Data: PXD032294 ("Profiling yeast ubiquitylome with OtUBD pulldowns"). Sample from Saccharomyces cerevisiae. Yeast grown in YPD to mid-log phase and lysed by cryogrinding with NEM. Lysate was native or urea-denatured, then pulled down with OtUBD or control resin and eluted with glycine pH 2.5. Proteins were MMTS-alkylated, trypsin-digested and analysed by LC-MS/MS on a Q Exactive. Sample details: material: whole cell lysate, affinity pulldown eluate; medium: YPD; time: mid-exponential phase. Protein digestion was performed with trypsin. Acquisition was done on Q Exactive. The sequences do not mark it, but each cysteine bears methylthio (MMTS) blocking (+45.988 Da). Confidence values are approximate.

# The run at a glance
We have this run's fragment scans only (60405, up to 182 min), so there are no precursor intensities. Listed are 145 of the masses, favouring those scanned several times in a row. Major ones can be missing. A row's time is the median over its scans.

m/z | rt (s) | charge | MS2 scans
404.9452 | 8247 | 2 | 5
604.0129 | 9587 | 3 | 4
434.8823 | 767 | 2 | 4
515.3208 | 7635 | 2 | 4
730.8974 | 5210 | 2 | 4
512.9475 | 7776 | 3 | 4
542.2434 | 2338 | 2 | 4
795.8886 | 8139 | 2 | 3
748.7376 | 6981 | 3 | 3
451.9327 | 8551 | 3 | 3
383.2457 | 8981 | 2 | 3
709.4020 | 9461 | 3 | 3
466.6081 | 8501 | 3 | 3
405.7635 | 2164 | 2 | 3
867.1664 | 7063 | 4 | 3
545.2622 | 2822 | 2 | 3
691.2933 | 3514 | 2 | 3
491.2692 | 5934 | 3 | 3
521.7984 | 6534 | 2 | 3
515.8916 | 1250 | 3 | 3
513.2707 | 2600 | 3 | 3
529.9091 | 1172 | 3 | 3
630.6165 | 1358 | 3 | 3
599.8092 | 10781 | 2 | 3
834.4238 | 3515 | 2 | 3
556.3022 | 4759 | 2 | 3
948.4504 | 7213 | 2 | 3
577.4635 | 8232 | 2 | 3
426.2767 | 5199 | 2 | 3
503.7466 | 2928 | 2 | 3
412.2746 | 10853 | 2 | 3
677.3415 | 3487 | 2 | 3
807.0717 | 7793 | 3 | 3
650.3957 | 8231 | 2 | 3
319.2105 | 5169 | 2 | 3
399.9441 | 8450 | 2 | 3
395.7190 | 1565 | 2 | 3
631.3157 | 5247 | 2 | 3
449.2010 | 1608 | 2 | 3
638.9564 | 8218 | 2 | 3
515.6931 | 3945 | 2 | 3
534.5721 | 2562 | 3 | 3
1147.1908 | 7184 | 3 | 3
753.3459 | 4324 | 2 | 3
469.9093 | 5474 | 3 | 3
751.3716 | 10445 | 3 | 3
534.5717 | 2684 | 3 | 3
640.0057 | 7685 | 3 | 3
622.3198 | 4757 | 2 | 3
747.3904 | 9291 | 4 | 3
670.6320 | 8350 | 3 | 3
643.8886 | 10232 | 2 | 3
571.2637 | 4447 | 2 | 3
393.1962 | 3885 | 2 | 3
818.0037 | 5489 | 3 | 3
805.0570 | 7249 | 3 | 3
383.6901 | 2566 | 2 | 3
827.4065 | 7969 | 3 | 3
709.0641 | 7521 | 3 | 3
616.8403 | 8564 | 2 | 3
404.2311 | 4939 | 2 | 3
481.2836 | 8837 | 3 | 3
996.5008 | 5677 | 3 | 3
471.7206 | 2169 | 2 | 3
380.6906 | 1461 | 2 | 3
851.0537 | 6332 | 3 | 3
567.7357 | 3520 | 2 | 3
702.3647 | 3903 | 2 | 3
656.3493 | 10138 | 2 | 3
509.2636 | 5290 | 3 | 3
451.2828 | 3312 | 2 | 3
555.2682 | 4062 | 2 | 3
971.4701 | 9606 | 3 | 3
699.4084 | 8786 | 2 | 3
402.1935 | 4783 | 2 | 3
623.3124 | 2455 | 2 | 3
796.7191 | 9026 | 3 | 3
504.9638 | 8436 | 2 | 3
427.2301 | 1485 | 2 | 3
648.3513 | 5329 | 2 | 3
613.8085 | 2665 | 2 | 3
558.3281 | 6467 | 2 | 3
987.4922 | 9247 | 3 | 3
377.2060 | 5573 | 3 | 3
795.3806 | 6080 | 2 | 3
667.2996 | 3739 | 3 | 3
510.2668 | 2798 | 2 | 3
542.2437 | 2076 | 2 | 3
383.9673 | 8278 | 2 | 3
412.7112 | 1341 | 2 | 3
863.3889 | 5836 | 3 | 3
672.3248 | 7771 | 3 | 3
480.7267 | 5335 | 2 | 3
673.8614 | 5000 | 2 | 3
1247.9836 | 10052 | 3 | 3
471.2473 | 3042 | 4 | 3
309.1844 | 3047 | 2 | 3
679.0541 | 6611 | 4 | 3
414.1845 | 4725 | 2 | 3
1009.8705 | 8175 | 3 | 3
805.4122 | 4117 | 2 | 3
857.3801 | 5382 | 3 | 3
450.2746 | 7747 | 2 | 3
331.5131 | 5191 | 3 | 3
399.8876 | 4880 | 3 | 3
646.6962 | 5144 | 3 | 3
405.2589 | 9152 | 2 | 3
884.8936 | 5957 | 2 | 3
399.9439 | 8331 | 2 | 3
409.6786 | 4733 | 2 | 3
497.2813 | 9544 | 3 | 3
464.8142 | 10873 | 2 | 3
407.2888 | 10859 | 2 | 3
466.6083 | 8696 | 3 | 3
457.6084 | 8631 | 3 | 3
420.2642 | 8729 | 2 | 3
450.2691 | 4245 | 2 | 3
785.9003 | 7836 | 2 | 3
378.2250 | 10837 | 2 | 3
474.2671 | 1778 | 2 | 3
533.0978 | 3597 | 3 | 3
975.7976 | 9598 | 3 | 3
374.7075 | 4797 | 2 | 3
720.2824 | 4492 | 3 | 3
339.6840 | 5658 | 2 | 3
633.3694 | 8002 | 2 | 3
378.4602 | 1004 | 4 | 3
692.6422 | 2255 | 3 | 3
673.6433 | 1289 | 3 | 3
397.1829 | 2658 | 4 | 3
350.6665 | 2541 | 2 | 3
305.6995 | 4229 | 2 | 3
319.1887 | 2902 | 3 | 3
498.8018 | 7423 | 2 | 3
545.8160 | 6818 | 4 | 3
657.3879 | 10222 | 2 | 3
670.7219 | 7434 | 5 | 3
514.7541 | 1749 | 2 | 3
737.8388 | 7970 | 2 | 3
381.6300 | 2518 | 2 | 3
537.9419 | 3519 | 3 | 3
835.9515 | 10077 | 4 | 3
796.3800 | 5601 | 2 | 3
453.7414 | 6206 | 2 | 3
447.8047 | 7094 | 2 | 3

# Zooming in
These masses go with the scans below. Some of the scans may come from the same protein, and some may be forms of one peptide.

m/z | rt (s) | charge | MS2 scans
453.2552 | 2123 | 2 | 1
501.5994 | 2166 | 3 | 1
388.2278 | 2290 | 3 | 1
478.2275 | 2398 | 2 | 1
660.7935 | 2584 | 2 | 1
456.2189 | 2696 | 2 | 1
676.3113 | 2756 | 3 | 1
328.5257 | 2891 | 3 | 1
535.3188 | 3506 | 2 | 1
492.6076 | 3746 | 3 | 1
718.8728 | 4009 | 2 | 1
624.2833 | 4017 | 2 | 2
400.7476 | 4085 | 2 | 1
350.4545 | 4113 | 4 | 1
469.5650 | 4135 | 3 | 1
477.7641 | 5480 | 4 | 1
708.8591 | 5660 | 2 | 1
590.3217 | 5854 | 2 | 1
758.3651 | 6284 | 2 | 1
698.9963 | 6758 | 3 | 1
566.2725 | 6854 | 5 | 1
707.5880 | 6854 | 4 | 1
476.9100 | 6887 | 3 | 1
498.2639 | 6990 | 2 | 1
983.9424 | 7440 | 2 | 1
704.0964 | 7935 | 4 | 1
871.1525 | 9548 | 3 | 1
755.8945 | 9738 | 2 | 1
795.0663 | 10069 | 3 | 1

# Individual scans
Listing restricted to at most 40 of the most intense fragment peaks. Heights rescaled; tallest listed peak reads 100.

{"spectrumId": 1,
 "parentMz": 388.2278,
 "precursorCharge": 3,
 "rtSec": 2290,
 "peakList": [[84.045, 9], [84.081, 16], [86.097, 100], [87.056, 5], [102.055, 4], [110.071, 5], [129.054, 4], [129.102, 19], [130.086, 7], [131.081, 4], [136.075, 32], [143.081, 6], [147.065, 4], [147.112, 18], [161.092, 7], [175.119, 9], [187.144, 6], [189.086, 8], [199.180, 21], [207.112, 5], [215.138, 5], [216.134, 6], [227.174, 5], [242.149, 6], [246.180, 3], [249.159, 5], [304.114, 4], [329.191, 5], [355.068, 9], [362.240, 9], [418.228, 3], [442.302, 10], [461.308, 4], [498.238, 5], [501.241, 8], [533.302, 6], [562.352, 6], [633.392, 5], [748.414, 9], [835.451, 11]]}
Labelled peaks: {"y1+ +K": 147.11, "y3+ +SK": 362.24, "y4+ +V": 461.31, "y5+ +T": 562.35, "y6+ +A": 633.39, "y7+ +D": 748.41, "y8+ +S": 835.45, "y8++": 418.23, "b2+ +IL": 227.17, "y1-H2O+": 129.10, "y1-NH3+": 130.09, "a2+": 199.18, "internal-TS-CO": 161.09, "internal-LT-CO": 187.14, "internal-TS": 189.09, "internal-LT": 215.14, "internal-SK": 216.13, "internal-TSD": 304.11, "K-NH3 immonium": 84.08, "L/I immonium": 86.10}
Potential peptides:
1. ILTSDATVSKK 50%
2. IITSDATVSKK 50%

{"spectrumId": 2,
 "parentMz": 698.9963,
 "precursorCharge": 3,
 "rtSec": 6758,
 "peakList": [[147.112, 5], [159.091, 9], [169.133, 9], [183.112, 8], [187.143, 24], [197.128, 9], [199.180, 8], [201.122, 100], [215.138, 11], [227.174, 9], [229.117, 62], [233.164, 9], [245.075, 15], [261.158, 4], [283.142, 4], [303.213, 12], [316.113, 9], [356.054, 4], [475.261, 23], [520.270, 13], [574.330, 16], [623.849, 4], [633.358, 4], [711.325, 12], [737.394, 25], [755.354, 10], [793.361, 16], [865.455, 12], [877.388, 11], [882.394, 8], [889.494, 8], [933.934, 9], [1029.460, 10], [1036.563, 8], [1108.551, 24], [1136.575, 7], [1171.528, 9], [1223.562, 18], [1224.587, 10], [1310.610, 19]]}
Labelled peaks: {"y1+ +K": 147.11, "y2+ +R": 303.21, "y4+ +GD": 475.26, "y5+ +V": 574.33, "y6+ +Y": 737.39, "y7+ +Q": 865.46, "y9+ +GW": 1108.55, "y11+ +SN[Deamidated]": 1310.61, "y13++ +AQ": 755.35, "y15++ +DE": 877.39, "y16++ +I": 933.93, "b2+ +DL": 229.12, "y12-NH3++": 711.33, "a2+": 201.12, "internal-LI-CO": 199.18, "internal-LI": 227.17, "internal-DE": 245.08, "internal-DEA": 316.11, "W immonium": 159.09}
Potential peptides:
1. DLIDEAQSN[Deamidated]GWQYVGDRK 98%

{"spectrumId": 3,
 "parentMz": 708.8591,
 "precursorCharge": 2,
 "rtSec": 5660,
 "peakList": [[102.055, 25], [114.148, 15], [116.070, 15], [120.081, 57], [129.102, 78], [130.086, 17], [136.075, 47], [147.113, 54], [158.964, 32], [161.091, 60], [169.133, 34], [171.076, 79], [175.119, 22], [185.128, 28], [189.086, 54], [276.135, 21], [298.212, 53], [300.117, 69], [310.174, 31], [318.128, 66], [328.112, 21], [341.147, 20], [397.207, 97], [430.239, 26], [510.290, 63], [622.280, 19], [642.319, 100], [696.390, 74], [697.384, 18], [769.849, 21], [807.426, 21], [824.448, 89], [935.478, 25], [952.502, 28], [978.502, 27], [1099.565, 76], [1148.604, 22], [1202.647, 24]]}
Labelled peaks: {"y1+ +K": 147.11, "y2+ +Y": 310.17, "y3+ +S": 397.21, "y4+ +L": 510.29, "y6+ +SV": 696.39, "y7+ +Q": 824.45, "y8+ +Q": 952.50, "y9+ +F": 1099.57, "b2+ +TS": 189.09, "b3+ +E": 318.13, "y1-H2O+": 129.10, "y1-NH3+": 130.09, "y7-NH3+": 807.43, "y8-NH3+": 935.48, "b2-H2O+": 171.08, "b3-H2O+": 300.12, "a2+": 161.09, "internal-FQ": 276.14, "E immonium": 102.06, "F immonium": 120.08, "Y immonium": 136.08}
Potential peptides:
1. TSEFQQSVLSYK 90%

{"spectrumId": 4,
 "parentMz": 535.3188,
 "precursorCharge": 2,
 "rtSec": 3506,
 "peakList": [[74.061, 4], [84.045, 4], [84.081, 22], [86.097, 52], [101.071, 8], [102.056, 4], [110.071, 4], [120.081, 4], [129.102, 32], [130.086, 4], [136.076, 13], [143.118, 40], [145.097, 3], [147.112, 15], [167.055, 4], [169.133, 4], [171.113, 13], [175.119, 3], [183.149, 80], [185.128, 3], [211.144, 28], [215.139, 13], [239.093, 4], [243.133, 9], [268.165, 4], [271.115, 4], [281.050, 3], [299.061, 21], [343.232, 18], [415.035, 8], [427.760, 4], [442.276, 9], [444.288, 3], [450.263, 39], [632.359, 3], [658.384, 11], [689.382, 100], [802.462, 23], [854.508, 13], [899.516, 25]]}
Labelled peaks: {"y1+ +K": 147.11, "y3+ +PV": 343.23, "y6+ +STT": 632.36, "y7+ +G": 689.38, "y8+ +I": 802.46, "y9+ +P": 899.52, "y9++": 450.26, "b2+ +AV": 171.11, "b3+ +P": 268.17, "y1-H2O+": 129.10, "y1-NH3+": 130.09, "a2+": 143.12, "internal-PI-CO": 183.15, "internal-PI": 211.14, "T immonium": 74.06, "K-NH3 immonium": 84.08, "L/I immonium": 86.10}
Potential peptides:
1. AVPIGSTTPVK 99%

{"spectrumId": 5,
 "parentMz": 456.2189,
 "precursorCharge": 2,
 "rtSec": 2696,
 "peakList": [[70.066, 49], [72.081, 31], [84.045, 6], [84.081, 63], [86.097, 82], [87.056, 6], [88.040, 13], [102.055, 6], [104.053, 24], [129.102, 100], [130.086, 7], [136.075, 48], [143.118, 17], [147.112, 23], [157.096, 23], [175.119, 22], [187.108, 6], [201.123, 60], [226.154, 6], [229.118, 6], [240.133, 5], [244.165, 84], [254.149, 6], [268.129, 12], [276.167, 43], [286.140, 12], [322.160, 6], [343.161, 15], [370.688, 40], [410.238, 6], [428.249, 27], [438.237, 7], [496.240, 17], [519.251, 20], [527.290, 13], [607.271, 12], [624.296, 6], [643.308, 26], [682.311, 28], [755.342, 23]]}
Labelled peaks: {"y1+ +K": 147.11, "y4+ +GYE": 496.24, "y5+ +Q": 624.30, "y6+ +M": 755.34, "b2+ +GV": 157.10, "y1-NH3+": 130.09, "y5-NH3+": 607.27, "a2+": 129.10, "V immonium": 72.08, "E-H2O immonium": 84.05, "K-NH3 immonium": 84.08, "E immonium": 102.06, "M immonium": 104.05, "Y immonium": 136.08}
Potential peptides:
1. GVMQGYEK 85%

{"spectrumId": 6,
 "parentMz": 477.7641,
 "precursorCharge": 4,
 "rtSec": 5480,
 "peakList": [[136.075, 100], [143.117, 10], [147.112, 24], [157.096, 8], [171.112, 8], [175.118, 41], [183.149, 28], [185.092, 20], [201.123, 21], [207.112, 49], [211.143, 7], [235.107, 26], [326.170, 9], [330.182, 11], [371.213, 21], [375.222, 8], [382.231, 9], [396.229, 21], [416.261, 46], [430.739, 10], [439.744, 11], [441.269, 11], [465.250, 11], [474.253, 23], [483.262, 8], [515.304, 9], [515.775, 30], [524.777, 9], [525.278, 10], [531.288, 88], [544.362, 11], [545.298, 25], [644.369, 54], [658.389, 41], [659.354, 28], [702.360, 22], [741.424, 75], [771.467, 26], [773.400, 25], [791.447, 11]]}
Labelled peaks: {"y1+ +R": 175.12, "y3+ +LQ": 416.26, "y4+ +D": 531.29, "y5+ +L": 644.37, "y6+ +P": 741.42, "y6++": 371.21, "y9++ +STT": 515.78, "y12++ +SIS": 659.35, "b7+": 791.45, "b7++": 396.23, "b8++ +S": 439.74, "b9++ +S": 483.26, "b8-H2O++": 430.74, "b9-H2O++": 474.25, "b10-H2O++": 524.78, "internal-PL-CO": 183.15, "internal-LS": 201.12, "internal-PL": 211.14, "internal-PLD": 326.17, "b10-H2O++ isotope": 525.28}
Potential peptides:
1. HSRPLSISSTTPLDLQR 99%

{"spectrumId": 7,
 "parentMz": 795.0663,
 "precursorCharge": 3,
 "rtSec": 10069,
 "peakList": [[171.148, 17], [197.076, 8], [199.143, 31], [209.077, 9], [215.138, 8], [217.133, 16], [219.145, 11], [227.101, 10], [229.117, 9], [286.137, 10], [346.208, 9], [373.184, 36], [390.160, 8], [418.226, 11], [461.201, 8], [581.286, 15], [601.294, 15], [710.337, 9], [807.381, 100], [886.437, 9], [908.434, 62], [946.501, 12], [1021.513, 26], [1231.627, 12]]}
Labelled peaks: {"y4+": 418.23, "y5+ +Y": 581.29, "y6+ +E": 710.34, "y7+ +P": 807.38, "y8+ +T": 908.43, "y9+ +L": 1021.51, "b2+ +VV": 199.14, "b3+ +F": 346.21, "b8+": 946.50, "b11+ +VAD": 1231.63, "a2+": 171.15, "internal-LT": 215.14, "internal-PE": 227.10, "internal-LD": 229.12, "internal-DVA": 286.14, "internal-PFQ": 373.18, "internal-DMLT": 461.20, "internal-PFQLD": 601.29}
Potential peptides:
1. VVFPFQLDVADMLTPEYAAEK 99%

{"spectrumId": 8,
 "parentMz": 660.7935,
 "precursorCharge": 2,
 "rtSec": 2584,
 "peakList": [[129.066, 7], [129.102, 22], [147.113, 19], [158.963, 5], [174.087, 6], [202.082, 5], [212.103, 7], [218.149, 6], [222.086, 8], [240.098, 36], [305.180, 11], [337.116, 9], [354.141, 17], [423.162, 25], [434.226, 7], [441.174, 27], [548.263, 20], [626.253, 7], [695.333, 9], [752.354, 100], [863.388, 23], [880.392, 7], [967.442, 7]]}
Labelled peaks: {"y1+ +K": 147.11, "y2+ +A": 218.15, "y3+ +S": 305.18, "y4+ +E": 434.23, "y5+ +N": 548.26, "y6+ +F": 695.33, "y7+ +G": 752.35, "y9+ +SQ": 967.44, "b2+ +[Gln->pyro-Glu]-QQ": 240.10, "b3+ +N": 354.14, "b4+ +S": 441.17, "b6+ +QG": 626.25, "y1-H2O+": 129.10, "y8-NH3+": 863.39, "b2-H2O+": 222.09, "b3-NH3+": 337.12, "b4-H2O+": 423.16, "a2+": 212.10, "internal-NS-CO": 174.09, "internal-NS": 202.08}
Potential peptides:
1. [Gln->pyro-Glu]-QQNSQGFNESAK 99%

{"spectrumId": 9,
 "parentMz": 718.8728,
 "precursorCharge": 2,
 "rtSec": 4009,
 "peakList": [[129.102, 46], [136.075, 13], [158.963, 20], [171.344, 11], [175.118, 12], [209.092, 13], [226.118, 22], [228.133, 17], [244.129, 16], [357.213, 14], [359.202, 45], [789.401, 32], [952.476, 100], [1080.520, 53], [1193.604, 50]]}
Labelled peaks: {"y1+ +R": 175.12, "y3+ +PS": 359.20, "y7+": 789.40, "y8+ +Y": 952.48, "y9+ +Q": 1080.52, "y10+ +L": 1193.60, "b2+ +DK": 244.13, "b3+ +L": 357.21, "b2-H2O+": 226.12, "Y immonium": 136.08}
Potential peptides:
1. DKLQYETSIPSR 99%

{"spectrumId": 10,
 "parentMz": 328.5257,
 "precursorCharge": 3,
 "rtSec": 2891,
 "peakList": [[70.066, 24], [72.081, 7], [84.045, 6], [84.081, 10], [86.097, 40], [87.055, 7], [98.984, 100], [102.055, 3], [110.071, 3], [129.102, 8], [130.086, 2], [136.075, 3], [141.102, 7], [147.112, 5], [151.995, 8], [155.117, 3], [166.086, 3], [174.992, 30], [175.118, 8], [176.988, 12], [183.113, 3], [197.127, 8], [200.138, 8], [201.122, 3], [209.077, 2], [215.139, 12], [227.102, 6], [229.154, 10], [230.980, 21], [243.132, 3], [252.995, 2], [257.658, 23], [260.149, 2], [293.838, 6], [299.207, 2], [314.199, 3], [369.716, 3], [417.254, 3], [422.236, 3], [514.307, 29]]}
Labelled peaks: {"y1+ +R": 175.12, "y3+ +NK": 417.25, "y4+ +P": 514.31, "y4++": 257.66, "y5++ +I": 314.20, "y6-H2O++": 369.72, "a1+": 87.06, "a2+": 200.14, "P immonium": 70.07, "E-H2O immonium": 84.05, "K-NH3 immonium": 84.08, "L/I immonium": 86.10, "E immonium": 102.06}
Potential peptides:
1. NLEIPNKR 90%

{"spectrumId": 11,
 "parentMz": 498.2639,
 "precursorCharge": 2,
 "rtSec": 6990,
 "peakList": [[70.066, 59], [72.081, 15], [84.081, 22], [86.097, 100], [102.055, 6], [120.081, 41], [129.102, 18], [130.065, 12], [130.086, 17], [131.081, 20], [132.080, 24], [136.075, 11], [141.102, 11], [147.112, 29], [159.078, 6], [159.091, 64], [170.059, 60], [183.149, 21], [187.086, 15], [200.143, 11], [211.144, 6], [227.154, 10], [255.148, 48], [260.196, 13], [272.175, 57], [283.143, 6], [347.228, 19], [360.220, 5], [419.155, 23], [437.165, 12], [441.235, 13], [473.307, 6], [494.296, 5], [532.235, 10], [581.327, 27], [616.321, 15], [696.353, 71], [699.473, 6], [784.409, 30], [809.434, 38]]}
Labelled peaks: {"y1+ +K": 147.11, "y2+ +I": 260.20, "y3+ +S": 347.23, "y4+ +F": 494.30, "y5+ +S": 581.33, "y6+ +D": 696.35, "y7+ +I": 809.43, "y1-H2O+": 129.10, "y1-NH3+": 130.09, "a2+": 272.18, "internal-DSFS": 437.17, "K-NH3 immonium": 84.08, "L/I immonium": 86.10, "F immonium": 120.08, "W immonium": 159.09}
Potential peptides:
1. WIDSFSIK 99%

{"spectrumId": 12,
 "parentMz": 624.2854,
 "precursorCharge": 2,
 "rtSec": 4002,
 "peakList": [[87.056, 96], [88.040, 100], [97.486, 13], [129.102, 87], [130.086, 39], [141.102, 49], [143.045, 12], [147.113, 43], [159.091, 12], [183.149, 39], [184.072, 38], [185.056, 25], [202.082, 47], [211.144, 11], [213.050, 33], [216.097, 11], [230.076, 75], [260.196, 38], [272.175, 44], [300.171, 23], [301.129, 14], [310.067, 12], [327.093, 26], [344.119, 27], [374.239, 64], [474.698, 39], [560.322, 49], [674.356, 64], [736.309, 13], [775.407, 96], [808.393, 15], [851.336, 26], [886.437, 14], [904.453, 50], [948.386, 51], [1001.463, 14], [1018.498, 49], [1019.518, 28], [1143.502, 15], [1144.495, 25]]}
Labelled peaks: {"y1+ +K": 147.11, "y2+ +L": 260.20, "y3+ +N": 374.24, "y4+ +W": 560.32, "y5+ +N": 674.36, "y6+ +T": 775.41, "y7+ +E": 904.45, "y8+ +N": 1018.50, "b2+ +ND": 230.08, "b3+ +N": 344.12, "y1-H2O+": 129.10, "y1-NH3+": 130.09, "y7-H2O+": 886.44, "y8-NH3+": 1001.46, "b2-NH3+": 213.05, "b3-NH3+": 327.09, "a1+": 87.06, "a2+": 202.08, "internal-TN": 216.10, "internal-NW": 301.13, "D immonium": 88.04, "W immonium": 159.09}
Potential peptides:
1. NDNETNWNLK 99%

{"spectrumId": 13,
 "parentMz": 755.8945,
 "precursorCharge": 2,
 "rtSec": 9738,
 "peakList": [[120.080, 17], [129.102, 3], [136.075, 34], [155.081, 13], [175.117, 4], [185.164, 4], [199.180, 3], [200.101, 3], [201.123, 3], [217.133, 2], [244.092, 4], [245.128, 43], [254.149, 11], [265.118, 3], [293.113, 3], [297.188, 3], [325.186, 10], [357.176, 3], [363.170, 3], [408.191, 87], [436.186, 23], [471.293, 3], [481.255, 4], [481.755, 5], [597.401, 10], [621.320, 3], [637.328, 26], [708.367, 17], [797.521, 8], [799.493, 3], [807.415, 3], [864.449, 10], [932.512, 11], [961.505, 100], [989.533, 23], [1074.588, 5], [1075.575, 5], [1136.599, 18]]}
Labelled peaks: {"y1+ +R": 175.12, "y5+": 621.32, "b2+ +ML": 245.13, "b8+": 961.51, "b8++": 481.26, "b9+ +L": 1074.59, "a2+": 217.13}
Potential peptides:
1. MLRTRMTALLCR 60%

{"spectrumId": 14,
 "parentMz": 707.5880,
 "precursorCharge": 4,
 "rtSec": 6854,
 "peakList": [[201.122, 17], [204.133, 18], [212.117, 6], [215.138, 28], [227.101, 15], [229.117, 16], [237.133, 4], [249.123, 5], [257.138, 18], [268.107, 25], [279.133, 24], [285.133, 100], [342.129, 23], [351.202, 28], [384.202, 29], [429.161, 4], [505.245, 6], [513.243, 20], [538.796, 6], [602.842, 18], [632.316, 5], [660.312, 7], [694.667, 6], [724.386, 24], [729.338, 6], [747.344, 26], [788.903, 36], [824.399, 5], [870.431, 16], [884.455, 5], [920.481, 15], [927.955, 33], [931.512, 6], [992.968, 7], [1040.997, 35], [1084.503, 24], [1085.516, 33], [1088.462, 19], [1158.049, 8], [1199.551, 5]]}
Labelled peaks: {"y8+": 920.48, "y9++ +R": 538.80, "y10++ +K": 602.84, "y12++ +NE": 724.39, "y13++ +E": 788.90, "y14++ +Y": 870.43, "y15++ +D": 927.96, "y17++ +PE": 1041.00, "y18++ +S": 1084.50, "y19++ +F": 1158.05, "b2+ +FH": 285.13, "b3+ +V": 384.20, "b4+ +E": 513.24, "b5+ +F": 660.31, "b6+ +S": 747.34, "b9+ +PED": 1088.46, "b6-H2O+": 729.34, "a2+": 257.14, "a5+": 632.32, "internal-VE-CO": 201.12, "internal-TL": 215.14, "internal-PE": 227.10, "internal-VE": 229.12, "internal-HV": 237.13, "internal-PED": 342.13, "internal-SPED": 429.16}
Potential peptides:
1. FHVEFSPEDYENEKRPEFGTTLR 99%

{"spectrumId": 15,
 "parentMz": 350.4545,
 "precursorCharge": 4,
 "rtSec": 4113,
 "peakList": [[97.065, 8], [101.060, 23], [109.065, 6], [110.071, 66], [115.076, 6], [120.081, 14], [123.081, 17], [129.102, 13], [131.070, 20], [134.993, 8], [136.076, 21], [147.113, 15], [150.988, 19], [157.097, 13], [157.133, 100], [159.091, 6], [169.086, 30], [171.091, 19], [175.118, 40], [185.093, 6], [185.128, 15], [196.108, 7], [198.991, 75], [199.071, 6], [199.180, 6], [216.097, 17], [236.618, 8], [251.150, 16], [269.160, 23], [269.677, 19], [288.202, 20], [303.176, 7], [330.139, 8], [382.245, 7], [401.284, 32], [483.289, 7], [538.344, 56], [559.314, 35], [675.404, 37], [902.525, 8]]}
Labelled peaks: {"y1+ +R": 175.12, "y2+ +I": 288.20, "y3+ +L": 401.28, "y4+ +H": 538.34, "y4++": 269.68, "y5+ +H": 675.40, "y7+ +NI": 902.53, "y9++ +SQ": 559.31, "b2+ +AL": 185.13, "a2+": 157.13, "internal-PS-CO": 157.10, "internal-PS": 185.09, "internal-SQ": 216.10, "internal-IH": 251.15, "internal-SQN": 330.14, "H immonium": 110.07}
Potential peptides:
1. ALPSQNIHHLIR 99%

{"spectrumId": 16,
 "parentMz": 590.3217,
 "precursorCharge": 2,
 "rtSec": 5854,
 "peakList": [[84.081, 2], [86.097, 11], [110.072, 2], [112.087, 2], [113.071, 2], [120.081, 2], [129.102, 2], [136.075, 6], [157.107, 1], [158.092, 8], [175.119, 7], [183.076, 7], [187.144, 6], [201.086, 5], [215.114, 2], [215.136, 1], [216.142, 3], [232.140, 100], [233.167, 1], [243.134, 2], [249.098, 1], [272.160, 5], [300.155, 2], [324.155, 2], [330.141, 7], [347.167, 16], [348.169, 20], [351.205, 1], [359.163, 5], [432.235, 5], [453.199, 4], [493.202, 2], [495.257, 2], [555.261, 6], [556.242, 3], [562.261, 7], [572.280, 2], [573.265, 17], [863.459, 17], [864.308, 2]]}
Labelled peaks: no assignments
Potential peptides: unknown

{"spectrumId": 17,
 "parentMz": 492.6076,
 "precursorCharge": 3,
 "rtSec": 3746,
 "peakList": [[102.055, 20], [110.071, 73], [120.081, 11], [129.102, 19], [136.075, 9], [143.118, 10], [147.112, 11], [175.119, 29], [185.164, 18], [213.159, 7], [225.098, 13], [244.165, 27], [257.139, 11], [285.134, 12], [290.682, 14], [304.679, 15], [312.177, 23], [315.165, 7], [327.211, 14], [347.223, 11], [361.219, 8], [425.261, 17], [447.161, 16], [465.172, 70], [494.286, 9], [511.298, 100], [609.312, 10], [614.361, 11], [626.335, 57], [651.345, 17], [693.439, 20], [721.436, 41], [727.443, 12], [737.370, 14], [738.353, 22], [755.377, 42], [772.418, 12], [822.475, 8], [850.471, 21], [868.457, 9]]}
Labelled peaks: {"y1+ +R": 175.12, "y2+ +H": 312.18, "y3+ +L": 425.26, "y5+ +NS": 626.34, "y6+ +E": 755.38, "y7+ +L": 868.46, "b3+ +GIR": 327.21, "b5+ +PS": 511.30, "b6++ +P": 304.68, "b7+ +L": 721.44, "b7++": 361.22, "b8+ +E": 850.47, "b12++": 651.35, "y4-H2O+": 494.29, "y5-NH3+": 609.31, "y6-H2O+": 737.37, "y6-NH3+": 738.35, "a2+": 143.12, "a7+": 693.44, "a8+": 822.48, "internal-NSL": 315.17, "E immonium": 102.06, "H immonium": 110.07}
Potential peptides:
1. GIRPSPLENSLHR 99%

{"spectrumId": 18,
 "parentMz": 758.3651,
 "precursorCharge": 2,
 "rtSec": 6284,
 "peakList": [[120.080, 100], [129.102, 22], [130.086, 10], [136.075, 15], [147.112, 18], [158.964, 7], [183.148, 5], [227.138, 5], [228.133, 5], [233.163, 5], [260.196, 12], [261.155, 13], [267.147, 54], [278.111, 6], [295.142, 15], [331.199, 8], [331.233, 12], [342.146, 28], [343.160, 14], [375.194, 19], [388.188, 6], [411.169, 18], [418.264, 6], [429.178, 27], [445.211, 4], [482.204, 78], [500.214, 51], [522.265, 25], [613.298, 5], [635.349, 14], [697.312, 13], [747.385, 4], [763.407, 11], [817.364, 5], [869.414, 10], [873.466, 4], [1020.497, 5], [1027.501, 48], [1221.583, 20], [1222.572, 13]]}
Labelled peaks: {"y1+ +K": 147.11, "y2+ +N": 261.16, "y3+ +N": 375.19, "y4+ +F": 522.27, "y5+ +L": 635.35, "y6+ +Q": 763.41, "y10+": 1221.58, "b2+ +FF": 295.14, "y1-H2O+": 129.10, "y1-NH3+": 130.09, "a2+": 267.15, "F immonium": 120.08}
Potential peptides:
1. FFSNEQQLFNNK 99%

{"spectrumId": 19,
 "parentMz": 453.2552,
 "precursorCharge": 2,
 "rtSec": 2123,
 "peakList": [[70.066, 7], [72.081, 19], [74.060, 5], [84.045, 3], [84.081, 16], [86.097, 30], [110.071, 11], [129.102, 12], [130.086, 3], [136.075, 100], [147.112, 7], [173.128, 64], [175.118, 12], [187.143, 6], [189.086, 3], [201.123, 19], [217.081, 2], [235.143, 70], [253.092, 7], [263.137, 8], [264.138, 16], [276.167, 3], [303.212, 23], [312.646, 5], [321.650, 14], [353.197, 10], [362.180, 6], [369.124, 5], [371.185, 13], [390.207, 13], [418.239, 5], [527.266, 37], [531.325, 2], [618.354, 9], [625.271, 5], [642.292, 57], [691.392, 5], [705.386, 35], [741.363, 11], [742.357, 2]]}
Labelled peaks: {"y1+ +R": 175.12, "y2+ +K": 303.21, "y3+ +D": 418.24, "y4+ +I": 531.33, "y5+ +S": 618.35, "y6+ +S": 705.39, "y6++": 353.20, "b2+ +SL": 201.12, "a2+": 173.13, "K-NH3 immonium": 84.08, "L/I immonium": 86.10}
Potential peptides:
1. SLSSIDKR 99%

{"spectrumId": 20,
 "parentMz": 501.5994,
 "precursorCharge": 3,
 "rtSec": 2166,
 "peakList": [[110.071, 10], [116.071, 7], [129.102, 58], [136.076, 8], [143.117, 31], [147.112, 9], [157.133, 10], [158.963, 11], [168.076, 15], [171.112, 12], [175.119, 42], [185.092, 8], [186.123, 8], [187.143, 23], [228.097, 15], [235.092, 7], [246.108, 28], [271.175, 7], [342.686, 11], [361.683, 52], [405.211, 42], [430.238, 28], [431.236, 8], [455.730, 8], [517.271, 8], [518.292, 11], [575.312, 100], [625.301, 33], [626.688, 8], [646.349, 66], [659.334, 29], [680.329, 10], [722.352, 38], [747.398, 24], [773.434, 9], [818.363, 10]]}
Labelled peaks: {"y1+ +R": 175.12, "y3+ +TE": 405.21, "y4+ +I": 518.29, "y5+ +G": 575.31, "y6+ +A": 646.35, "y7+ +T": 747.40, "b2++ +KK": 129.10, "b6+": 659.33, "b9-H2O++": 455.73, "internal-GI-CO": 143.12, "internal-GI": 171.11, "internal-SP": 185.09}
Potential peptides:
1. KKEEGSPTAGITER 99%

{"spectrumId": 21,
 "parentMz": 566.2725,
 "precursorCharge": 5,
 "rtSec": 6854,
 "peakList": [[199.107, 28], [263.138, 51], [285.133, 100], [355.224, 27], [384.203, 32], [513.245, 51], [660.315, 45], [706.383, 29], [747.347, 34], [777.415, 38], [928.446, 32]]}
The same neutral mass as scan 14, in a different charge state and at about the same time. Recurring here: that scan's b2+, b3+, b4+, b5+ and b6+.
Labelled peaks: {"b2+ +FH": 285.13, "b3+ +V": 384.20, "b4+ +E": 513.25, "b5+ +F": 660.32, "b6+ +S": 747.35}
Potential peptides:
1. FHVEFSPEDYENEKRPEFGTTLR 60%

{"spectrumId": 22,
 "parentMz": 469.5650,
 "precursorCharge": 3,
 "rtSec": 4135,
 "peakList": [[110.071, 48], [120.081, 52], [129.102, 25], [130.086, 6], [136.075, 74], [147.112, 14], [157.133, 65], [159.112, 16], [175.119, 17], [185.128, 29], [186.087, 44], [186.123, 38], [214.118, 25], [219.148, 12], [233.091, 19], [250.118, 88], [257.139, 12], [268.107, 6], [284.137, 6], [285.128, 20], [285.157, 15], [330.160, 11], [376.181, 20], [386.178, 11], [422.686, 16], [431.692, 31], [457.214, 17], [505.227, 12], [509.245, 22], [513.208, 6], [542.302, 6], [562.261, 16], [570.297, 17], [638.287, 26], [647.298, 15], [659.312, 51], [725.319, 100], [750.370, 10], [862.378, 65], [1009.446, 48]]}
Labelled peaks: {"y1+ +R": 175.12, "y4+ +GNY": 509.25, "y5+ +E": 638.29, "y6+ +S": 725.32, "y7+ +H": 862.38, "y7++": 431.69, "y8+ +F": 1009.45, "y8++": 505.23, "y11++ +ANV": 647.30, "b2+ +LA": 185.13, "y7-H2O++": 422.69, "a2+": 157.13, "internal-AN": 186.09, "internal-NV-CO": 186.12, "internal-NV": 214.12, "internal-ANV": 285.16, "H immonium": 110.07, "F immonium": 120.08, "Y immonium": 136.08}
Potential peptides:
1. LANVFHSEGNYR 99%

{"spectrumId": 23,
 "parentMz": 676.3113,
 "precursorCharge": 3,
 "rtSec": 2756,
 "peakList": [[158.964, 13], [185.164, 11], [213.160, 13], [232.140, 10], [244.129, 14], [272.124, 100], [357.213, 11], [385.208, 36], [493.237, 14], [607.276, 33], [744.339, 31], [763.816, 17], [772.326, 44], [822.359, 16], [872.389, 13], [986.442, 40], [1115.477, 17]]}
Labelled peaks: {"y2+ +GR": 232.14, "y5+ +SSS": 493.24, "y6+ +N": 607.28, "y7+ +H": 744.34, "y8+ +Q": 872.39, "y9+ +N": 986.44, "y10+ +E": 1115.48, "y15++": 772.33, "b3+ +GDV": 272.12, "b4+ +L": 385.21, "y15-NH3++": 763.82, "a3+": 244.13, "a4+": 357.21, "internal-VL-CO": 185.16, "internal-VL": 213.16}
Potential peptides:
1. GDVLVGGENAENQHNSSSGR 99%

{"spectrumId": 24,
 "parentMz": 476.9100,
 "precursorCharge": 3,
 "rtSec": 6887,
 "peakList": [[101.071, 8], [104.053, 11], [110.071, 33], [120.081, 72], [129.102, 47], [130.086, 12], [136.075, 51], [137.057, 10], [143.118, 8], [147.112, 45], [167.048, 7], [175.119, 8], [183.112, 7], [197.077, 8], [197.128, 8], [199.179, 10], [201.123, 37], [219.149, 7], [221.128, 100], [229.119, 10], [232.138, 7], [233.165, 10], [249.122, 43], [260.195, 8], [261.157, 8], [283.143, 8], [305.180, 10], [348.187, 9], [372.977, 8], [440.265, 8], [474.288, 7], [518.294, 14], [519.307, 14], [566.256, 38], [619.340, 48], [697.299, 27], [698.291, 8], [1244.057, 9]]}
Labelled peaks: {"y1+ +K": 147.11, "y4+ +GGS": 348.19, "y6+ +GI": 518.29, "y7+ +T": 619.34, "b5+": 566.26, "b6+ +M": 697.30, "y1-H2O+": 129.10, "y1-NH3+": 130.09, "M immonium": 104.05, "H immonium": 110.07}
Potential peptides:
1. HDVVDMITGIGGSK 90%

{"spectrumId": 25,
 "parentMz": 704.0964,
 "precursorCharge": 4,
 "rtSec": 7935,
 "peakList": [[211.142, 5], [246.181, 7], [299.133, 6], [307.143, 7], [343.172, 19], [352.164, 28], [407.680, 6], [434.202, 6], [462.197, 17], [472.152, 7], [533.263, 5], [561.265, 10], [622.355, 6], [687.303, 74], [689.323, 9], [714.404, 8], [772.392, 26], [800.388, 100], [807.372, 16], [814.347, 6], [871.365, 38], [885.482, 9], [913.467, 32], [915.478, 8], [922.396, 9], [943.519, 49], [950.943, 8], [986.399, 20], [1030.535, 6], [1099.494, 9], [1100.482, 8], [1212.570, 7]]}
Labelled peaks: {"y6+": 814.35, "y6++": 407.68, "y7+ +G": 871.37, "y8+ +D": 986.40, "y9+ +I": 1099.49, "y10+ +L": 1212.57, "y16++": 950.94, "b3+ +RAN[Deamidated]": 343.17, "b7+": 687.30, "b8+ +I": 800.39, "b9+ +I": 913.47, "y7-CH4SO+": 807.37, "y8-CH4SO+": 922.40, "a8+": 772.39, "a9+": 885.48, "internal-IP": 211.14, "internal-PSN": 299.13, "internal-PSNY": 462.20, "internal-PSNYV": 561.27, "internal-PSNYVQ": 689.32}
Potential peptides:
1. RAN[Deamidated]GETGIIPSNYVQLIDGPEEM[Oxidation]HR 85%

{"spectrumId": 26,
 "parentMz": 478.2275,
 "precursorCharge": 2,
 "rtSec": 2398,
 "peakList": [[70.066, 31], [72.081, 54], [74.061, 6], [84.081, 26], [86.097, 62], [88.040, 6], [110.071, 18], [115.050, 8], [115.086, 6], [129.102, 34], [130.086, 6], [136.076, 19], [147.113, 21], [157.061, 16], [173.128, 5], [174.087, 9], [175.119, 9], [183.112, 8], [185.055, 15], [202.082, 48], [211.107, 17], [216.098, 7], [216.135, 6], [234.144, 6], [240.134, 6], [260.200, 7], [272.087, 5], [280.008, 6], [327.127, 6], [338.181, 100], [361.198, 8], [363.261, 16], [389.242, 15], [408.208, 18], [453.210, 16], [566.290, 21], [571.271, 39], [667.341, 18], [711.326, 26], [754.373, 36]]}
Labelled peaks: {"y1+ +R": 175.12, "y2+ +Y": 338.18, "y3+ +D": 453.21, "y4+ +I": 566.29, "y5+ +T": 667.34, "y6+ +S": 754.37, "b2+ +SN": 202.08, "b2-NH3+": 185.06, "b3-NH3+": 272.09, "a2+": 174.09, "T immonium": 74.06, "L/I immonium": 86.10, "D immonium": 88.04, "Y immonium": 136.08}
Potential peptides:
1. SNSTIDYR 99%

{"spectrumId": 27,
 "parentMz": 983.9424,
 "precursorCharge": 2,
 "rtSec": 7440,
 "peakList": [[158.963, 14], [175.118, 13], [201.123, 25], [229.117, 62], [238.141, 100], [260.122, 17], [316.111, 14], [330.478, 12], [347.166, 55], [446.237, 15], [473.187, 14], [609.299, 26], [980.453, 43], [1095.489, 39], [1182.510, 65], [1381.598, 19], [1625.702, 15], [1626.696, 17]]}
Against scan 2, this peptide measures about 128.10 Da lighter. The peaks in common include scan 2's b2+. Moved by the same mass: scan 2's y2+ to 175.12 (y1+ here), y4+ to 347.17 (y3+ here), y5+ to 446.24 (y4+ here), y6+ to 609.30 (y5+ here), y9+ to 980.45 (y8+ here).
Labelled peaks: {"y1+ +R": 175.12, "y3+ +GD": 347.17, "y4+ +V": 446.24, "y5+ +Y": 609.30, "y8+ +GWQ": 980.45, "y9+ +N[Deamidated]": 1095.49, "y10+ +S": 1182.51, "y12+ +AQ": 1381.60, "y14+ +DE": 1625.70, "b2+ +DL": 229.12, "a2+": 201.12, "internal-DEA": 316.11, "y14+ isotope": 1626.70}
Potential peptides:
1. DLIDEAQSN[Deamidated]GWQYVGDR 99%

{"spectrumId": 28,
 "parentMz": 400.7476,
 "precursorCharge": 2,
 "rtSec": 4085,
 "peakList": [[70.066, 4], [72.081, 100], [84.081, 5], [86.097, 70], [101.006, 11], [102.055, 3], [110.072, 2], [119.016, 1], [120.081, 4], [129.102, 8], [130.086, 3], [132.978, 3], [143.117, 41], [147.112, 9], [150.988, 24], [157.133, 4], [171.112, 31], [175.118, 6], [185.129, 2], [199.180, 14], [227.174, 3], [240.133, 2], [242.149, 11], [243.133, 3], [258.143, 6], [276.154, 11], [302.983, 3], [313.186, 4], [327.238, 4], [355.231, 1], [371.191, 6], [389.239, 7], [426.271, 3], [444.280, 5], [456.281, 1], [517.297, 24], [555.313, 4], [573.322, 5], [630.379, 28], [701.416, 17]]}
Labelled peaks: {"y1+ +K": 147.11, "y2+ +E": 276.15, "y3+ +L": 389.24, "y5+ +GA": 517.30, "y6+ +L": 630.38, "y7+ +A": 701.42, "b2+ +VA": 171.11, "y1-H2O+": 129.10, "y1-NH3+": 130.09, "y2-H2O+": 258.14, "a2+": 143.12, "internal-AL-CO": 157.13, "internal-AL": 185.13, "internal-ALG": 242.15, "internal-LE": 243.13, "internal-ALGA": 313.19, "internal-LGAL": 355.23, "internal-GALE": 371.19, "V immonium": 72.08, "K-NH3 immonium": 84.08, "L/I immonium": 86.10, "E immonium": 102.06}
Potential peptides:
1. VALGALEK 99%

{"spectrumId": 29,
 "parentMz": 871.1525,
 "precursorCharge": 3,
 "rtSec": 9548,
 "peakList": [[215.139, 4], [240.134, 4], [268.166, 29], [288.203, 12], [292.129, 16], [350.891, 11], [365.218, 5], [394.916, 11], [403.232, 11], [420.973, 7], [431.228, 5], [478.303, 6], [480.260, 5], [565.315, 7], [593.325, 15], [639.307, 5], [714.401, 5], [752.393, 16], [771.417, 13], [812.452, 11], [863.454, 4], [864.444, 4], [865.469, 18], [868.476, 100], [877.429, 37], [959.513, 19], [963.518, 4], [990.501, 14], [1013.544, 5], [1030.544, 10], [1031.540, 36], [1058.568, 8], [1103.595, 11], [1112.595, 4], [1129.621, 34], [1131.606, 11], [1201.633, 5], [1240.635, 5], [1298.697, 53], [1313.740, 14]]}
Labelled peaks: {"y6+": 714.40, "y7+ +G": 771.42, "y8+ +P": 868.48, "y9+ +Y": 1031.54, "y11+ +AV": 1201.63, "y12+ +P": 1298.70, "b7+": 812.45, "b8+ +F": 959.51, "b8++": 480.26, "b9+ +V": 1058.57, "b10+ +A": 1129.62, "b10++": 565.32, "b12+ +LA": 1313.74, "y9-H2O+": 1013.54, "b10-NH3+": 1112.60, "parent-NH3+++": 865.47, "internal-APA": 240.13, "internal-PAV": 268.17, "internal-PGPL": 365.22, "internal-PAVY": 431.23, "internal-PGPLL": 478.30, "internal-PGPLLD": 593.33}
Potential peptides:
1. LVDKLENFVALAPAVYPGPLLDEK 90%

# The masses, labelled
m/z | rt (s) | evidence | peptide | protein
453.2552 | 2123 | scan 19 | SLSSIDKR | DGA1
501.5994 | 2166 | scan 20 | KKEEGSPTAGITER | DGA1
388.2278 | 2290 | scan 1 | ILTSDATVSKK (I or L uncertain) | YNL095C (or a close relative)
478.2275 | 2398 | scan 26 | SNSTIDYR | DGA1
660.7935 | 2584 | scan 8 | [Gln->pyro-Glu]-QQNSQGFNESAK | SFT2
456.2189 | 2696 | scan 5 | GVMQGYEK | TRM44
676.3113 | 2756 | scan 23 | GDVLVGGENAENQHNSSSGR | ART5
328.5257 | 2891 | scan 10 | NLEIPNKR | VHC1
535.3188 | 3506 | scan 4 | AVPIGSTTPVK | ART5
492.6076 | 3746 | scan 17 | GIRPSPLENSLHR | SHO1
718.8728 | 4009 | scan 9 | DKLQYETSIPSR | ART5
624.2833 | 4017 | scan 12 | NDNETNWNLK | NAN1
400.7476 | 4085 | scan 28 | VALGALEK | PHO8
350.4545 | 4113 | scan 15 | ALPSQNIHHLIR | YNL095C
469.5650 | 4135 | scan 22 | LANVFHSEGNYR | NAN1
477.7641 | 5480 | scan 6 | HSRPLSISSTTPLDLQR | YEH2
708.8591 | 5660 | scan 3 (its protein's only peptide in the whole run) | TSEFQQSVLSYK | SED5 (rests on one peptide)
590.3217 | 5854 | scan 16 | unknown | -
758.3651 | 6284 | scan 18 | FFSNEQQLFNNK | YNL095C
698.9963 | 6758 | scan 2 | DLIDEAQSN[Deamidated]GWQYVGDRK | PHO8
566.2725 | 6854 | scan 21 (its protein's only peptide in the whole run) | FHVEFSPEDYENEKRPEFGTTLR (uncertain) | ERG29, if the peptide is right (rests on one peptide)
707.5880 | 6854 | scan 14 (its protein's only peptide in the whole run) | FHVEFSPEDYENEKRPEFGTTLR | ERG29 (rests on one peptide)
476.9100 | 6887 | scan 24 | HDVVDMITGIGGSK | GCV2
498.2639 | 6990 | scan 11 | WIDSFSIK | SHO1
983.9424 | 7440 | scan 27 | DLIDEAQSN[Deamidated]GWQYVGDR | PHO8
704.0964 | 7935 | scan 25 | RAN[Deamidated]GETGIIPSNYVQLIDGPEEM[Oxidation]HR | SHO1
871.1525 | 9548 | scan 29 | LVDKLENFVALAPAVYPGPLLDEK | YEH2
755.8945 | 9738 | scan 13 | MLRTRMTALLCR (uncertain) | GCV2, if the peptide is right
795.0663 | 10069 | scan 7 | VVFPFQLDVADMLTPEYAAEK | UBP6

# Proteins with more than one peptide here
- Scans 1, 15 and 18: 3 peptides of Uncharacterized transporter YNL095C (YNL095C, P53932). These scans cover residues 204-215, 360-371 and 416-426 of its 642 residues. 1 of the peptides could also come from a close relative.
- Scans 2, 27 and 28: 3 peptides of Repressible alkaline phosphatase (PHO8, P11491). These scans cover residues 239-256 and 302-309 of its 566 residues.
- Scans 4, 9 and 23: 3 peptides of Arrestin-related trafficking adapter 5 (ART5, P53244). These scans cover residues 117-136 and 334-356 of its 586 residues.
- Scans 6 and 29: 2 peptides of Sterol esterase 2 (YEH2, Q07950). These scans cover residues 68-84 and 310-333 of its 538 residues.
- Scans 11, 17 and 25: 3 peptides of High osmolarity signaling protein SHO1 (SHO1, P40073). These scans cover residues 154-174 and 343-367 of its 367 residues.
- Scans 12 and 22: 2 peptides of NET1-associated nuclear protein 1 (NAN1, Q02931). These scans cover residues 141-152 and 535-544 of its 896 residues.
- Scans 19, 20 and 26: 3 peptides of Diacylglycerol O-acyltransferase 1 (DGA1, Q08650). These scans cover residues 12-25, 30-37 and 172-179 of its 418 residues.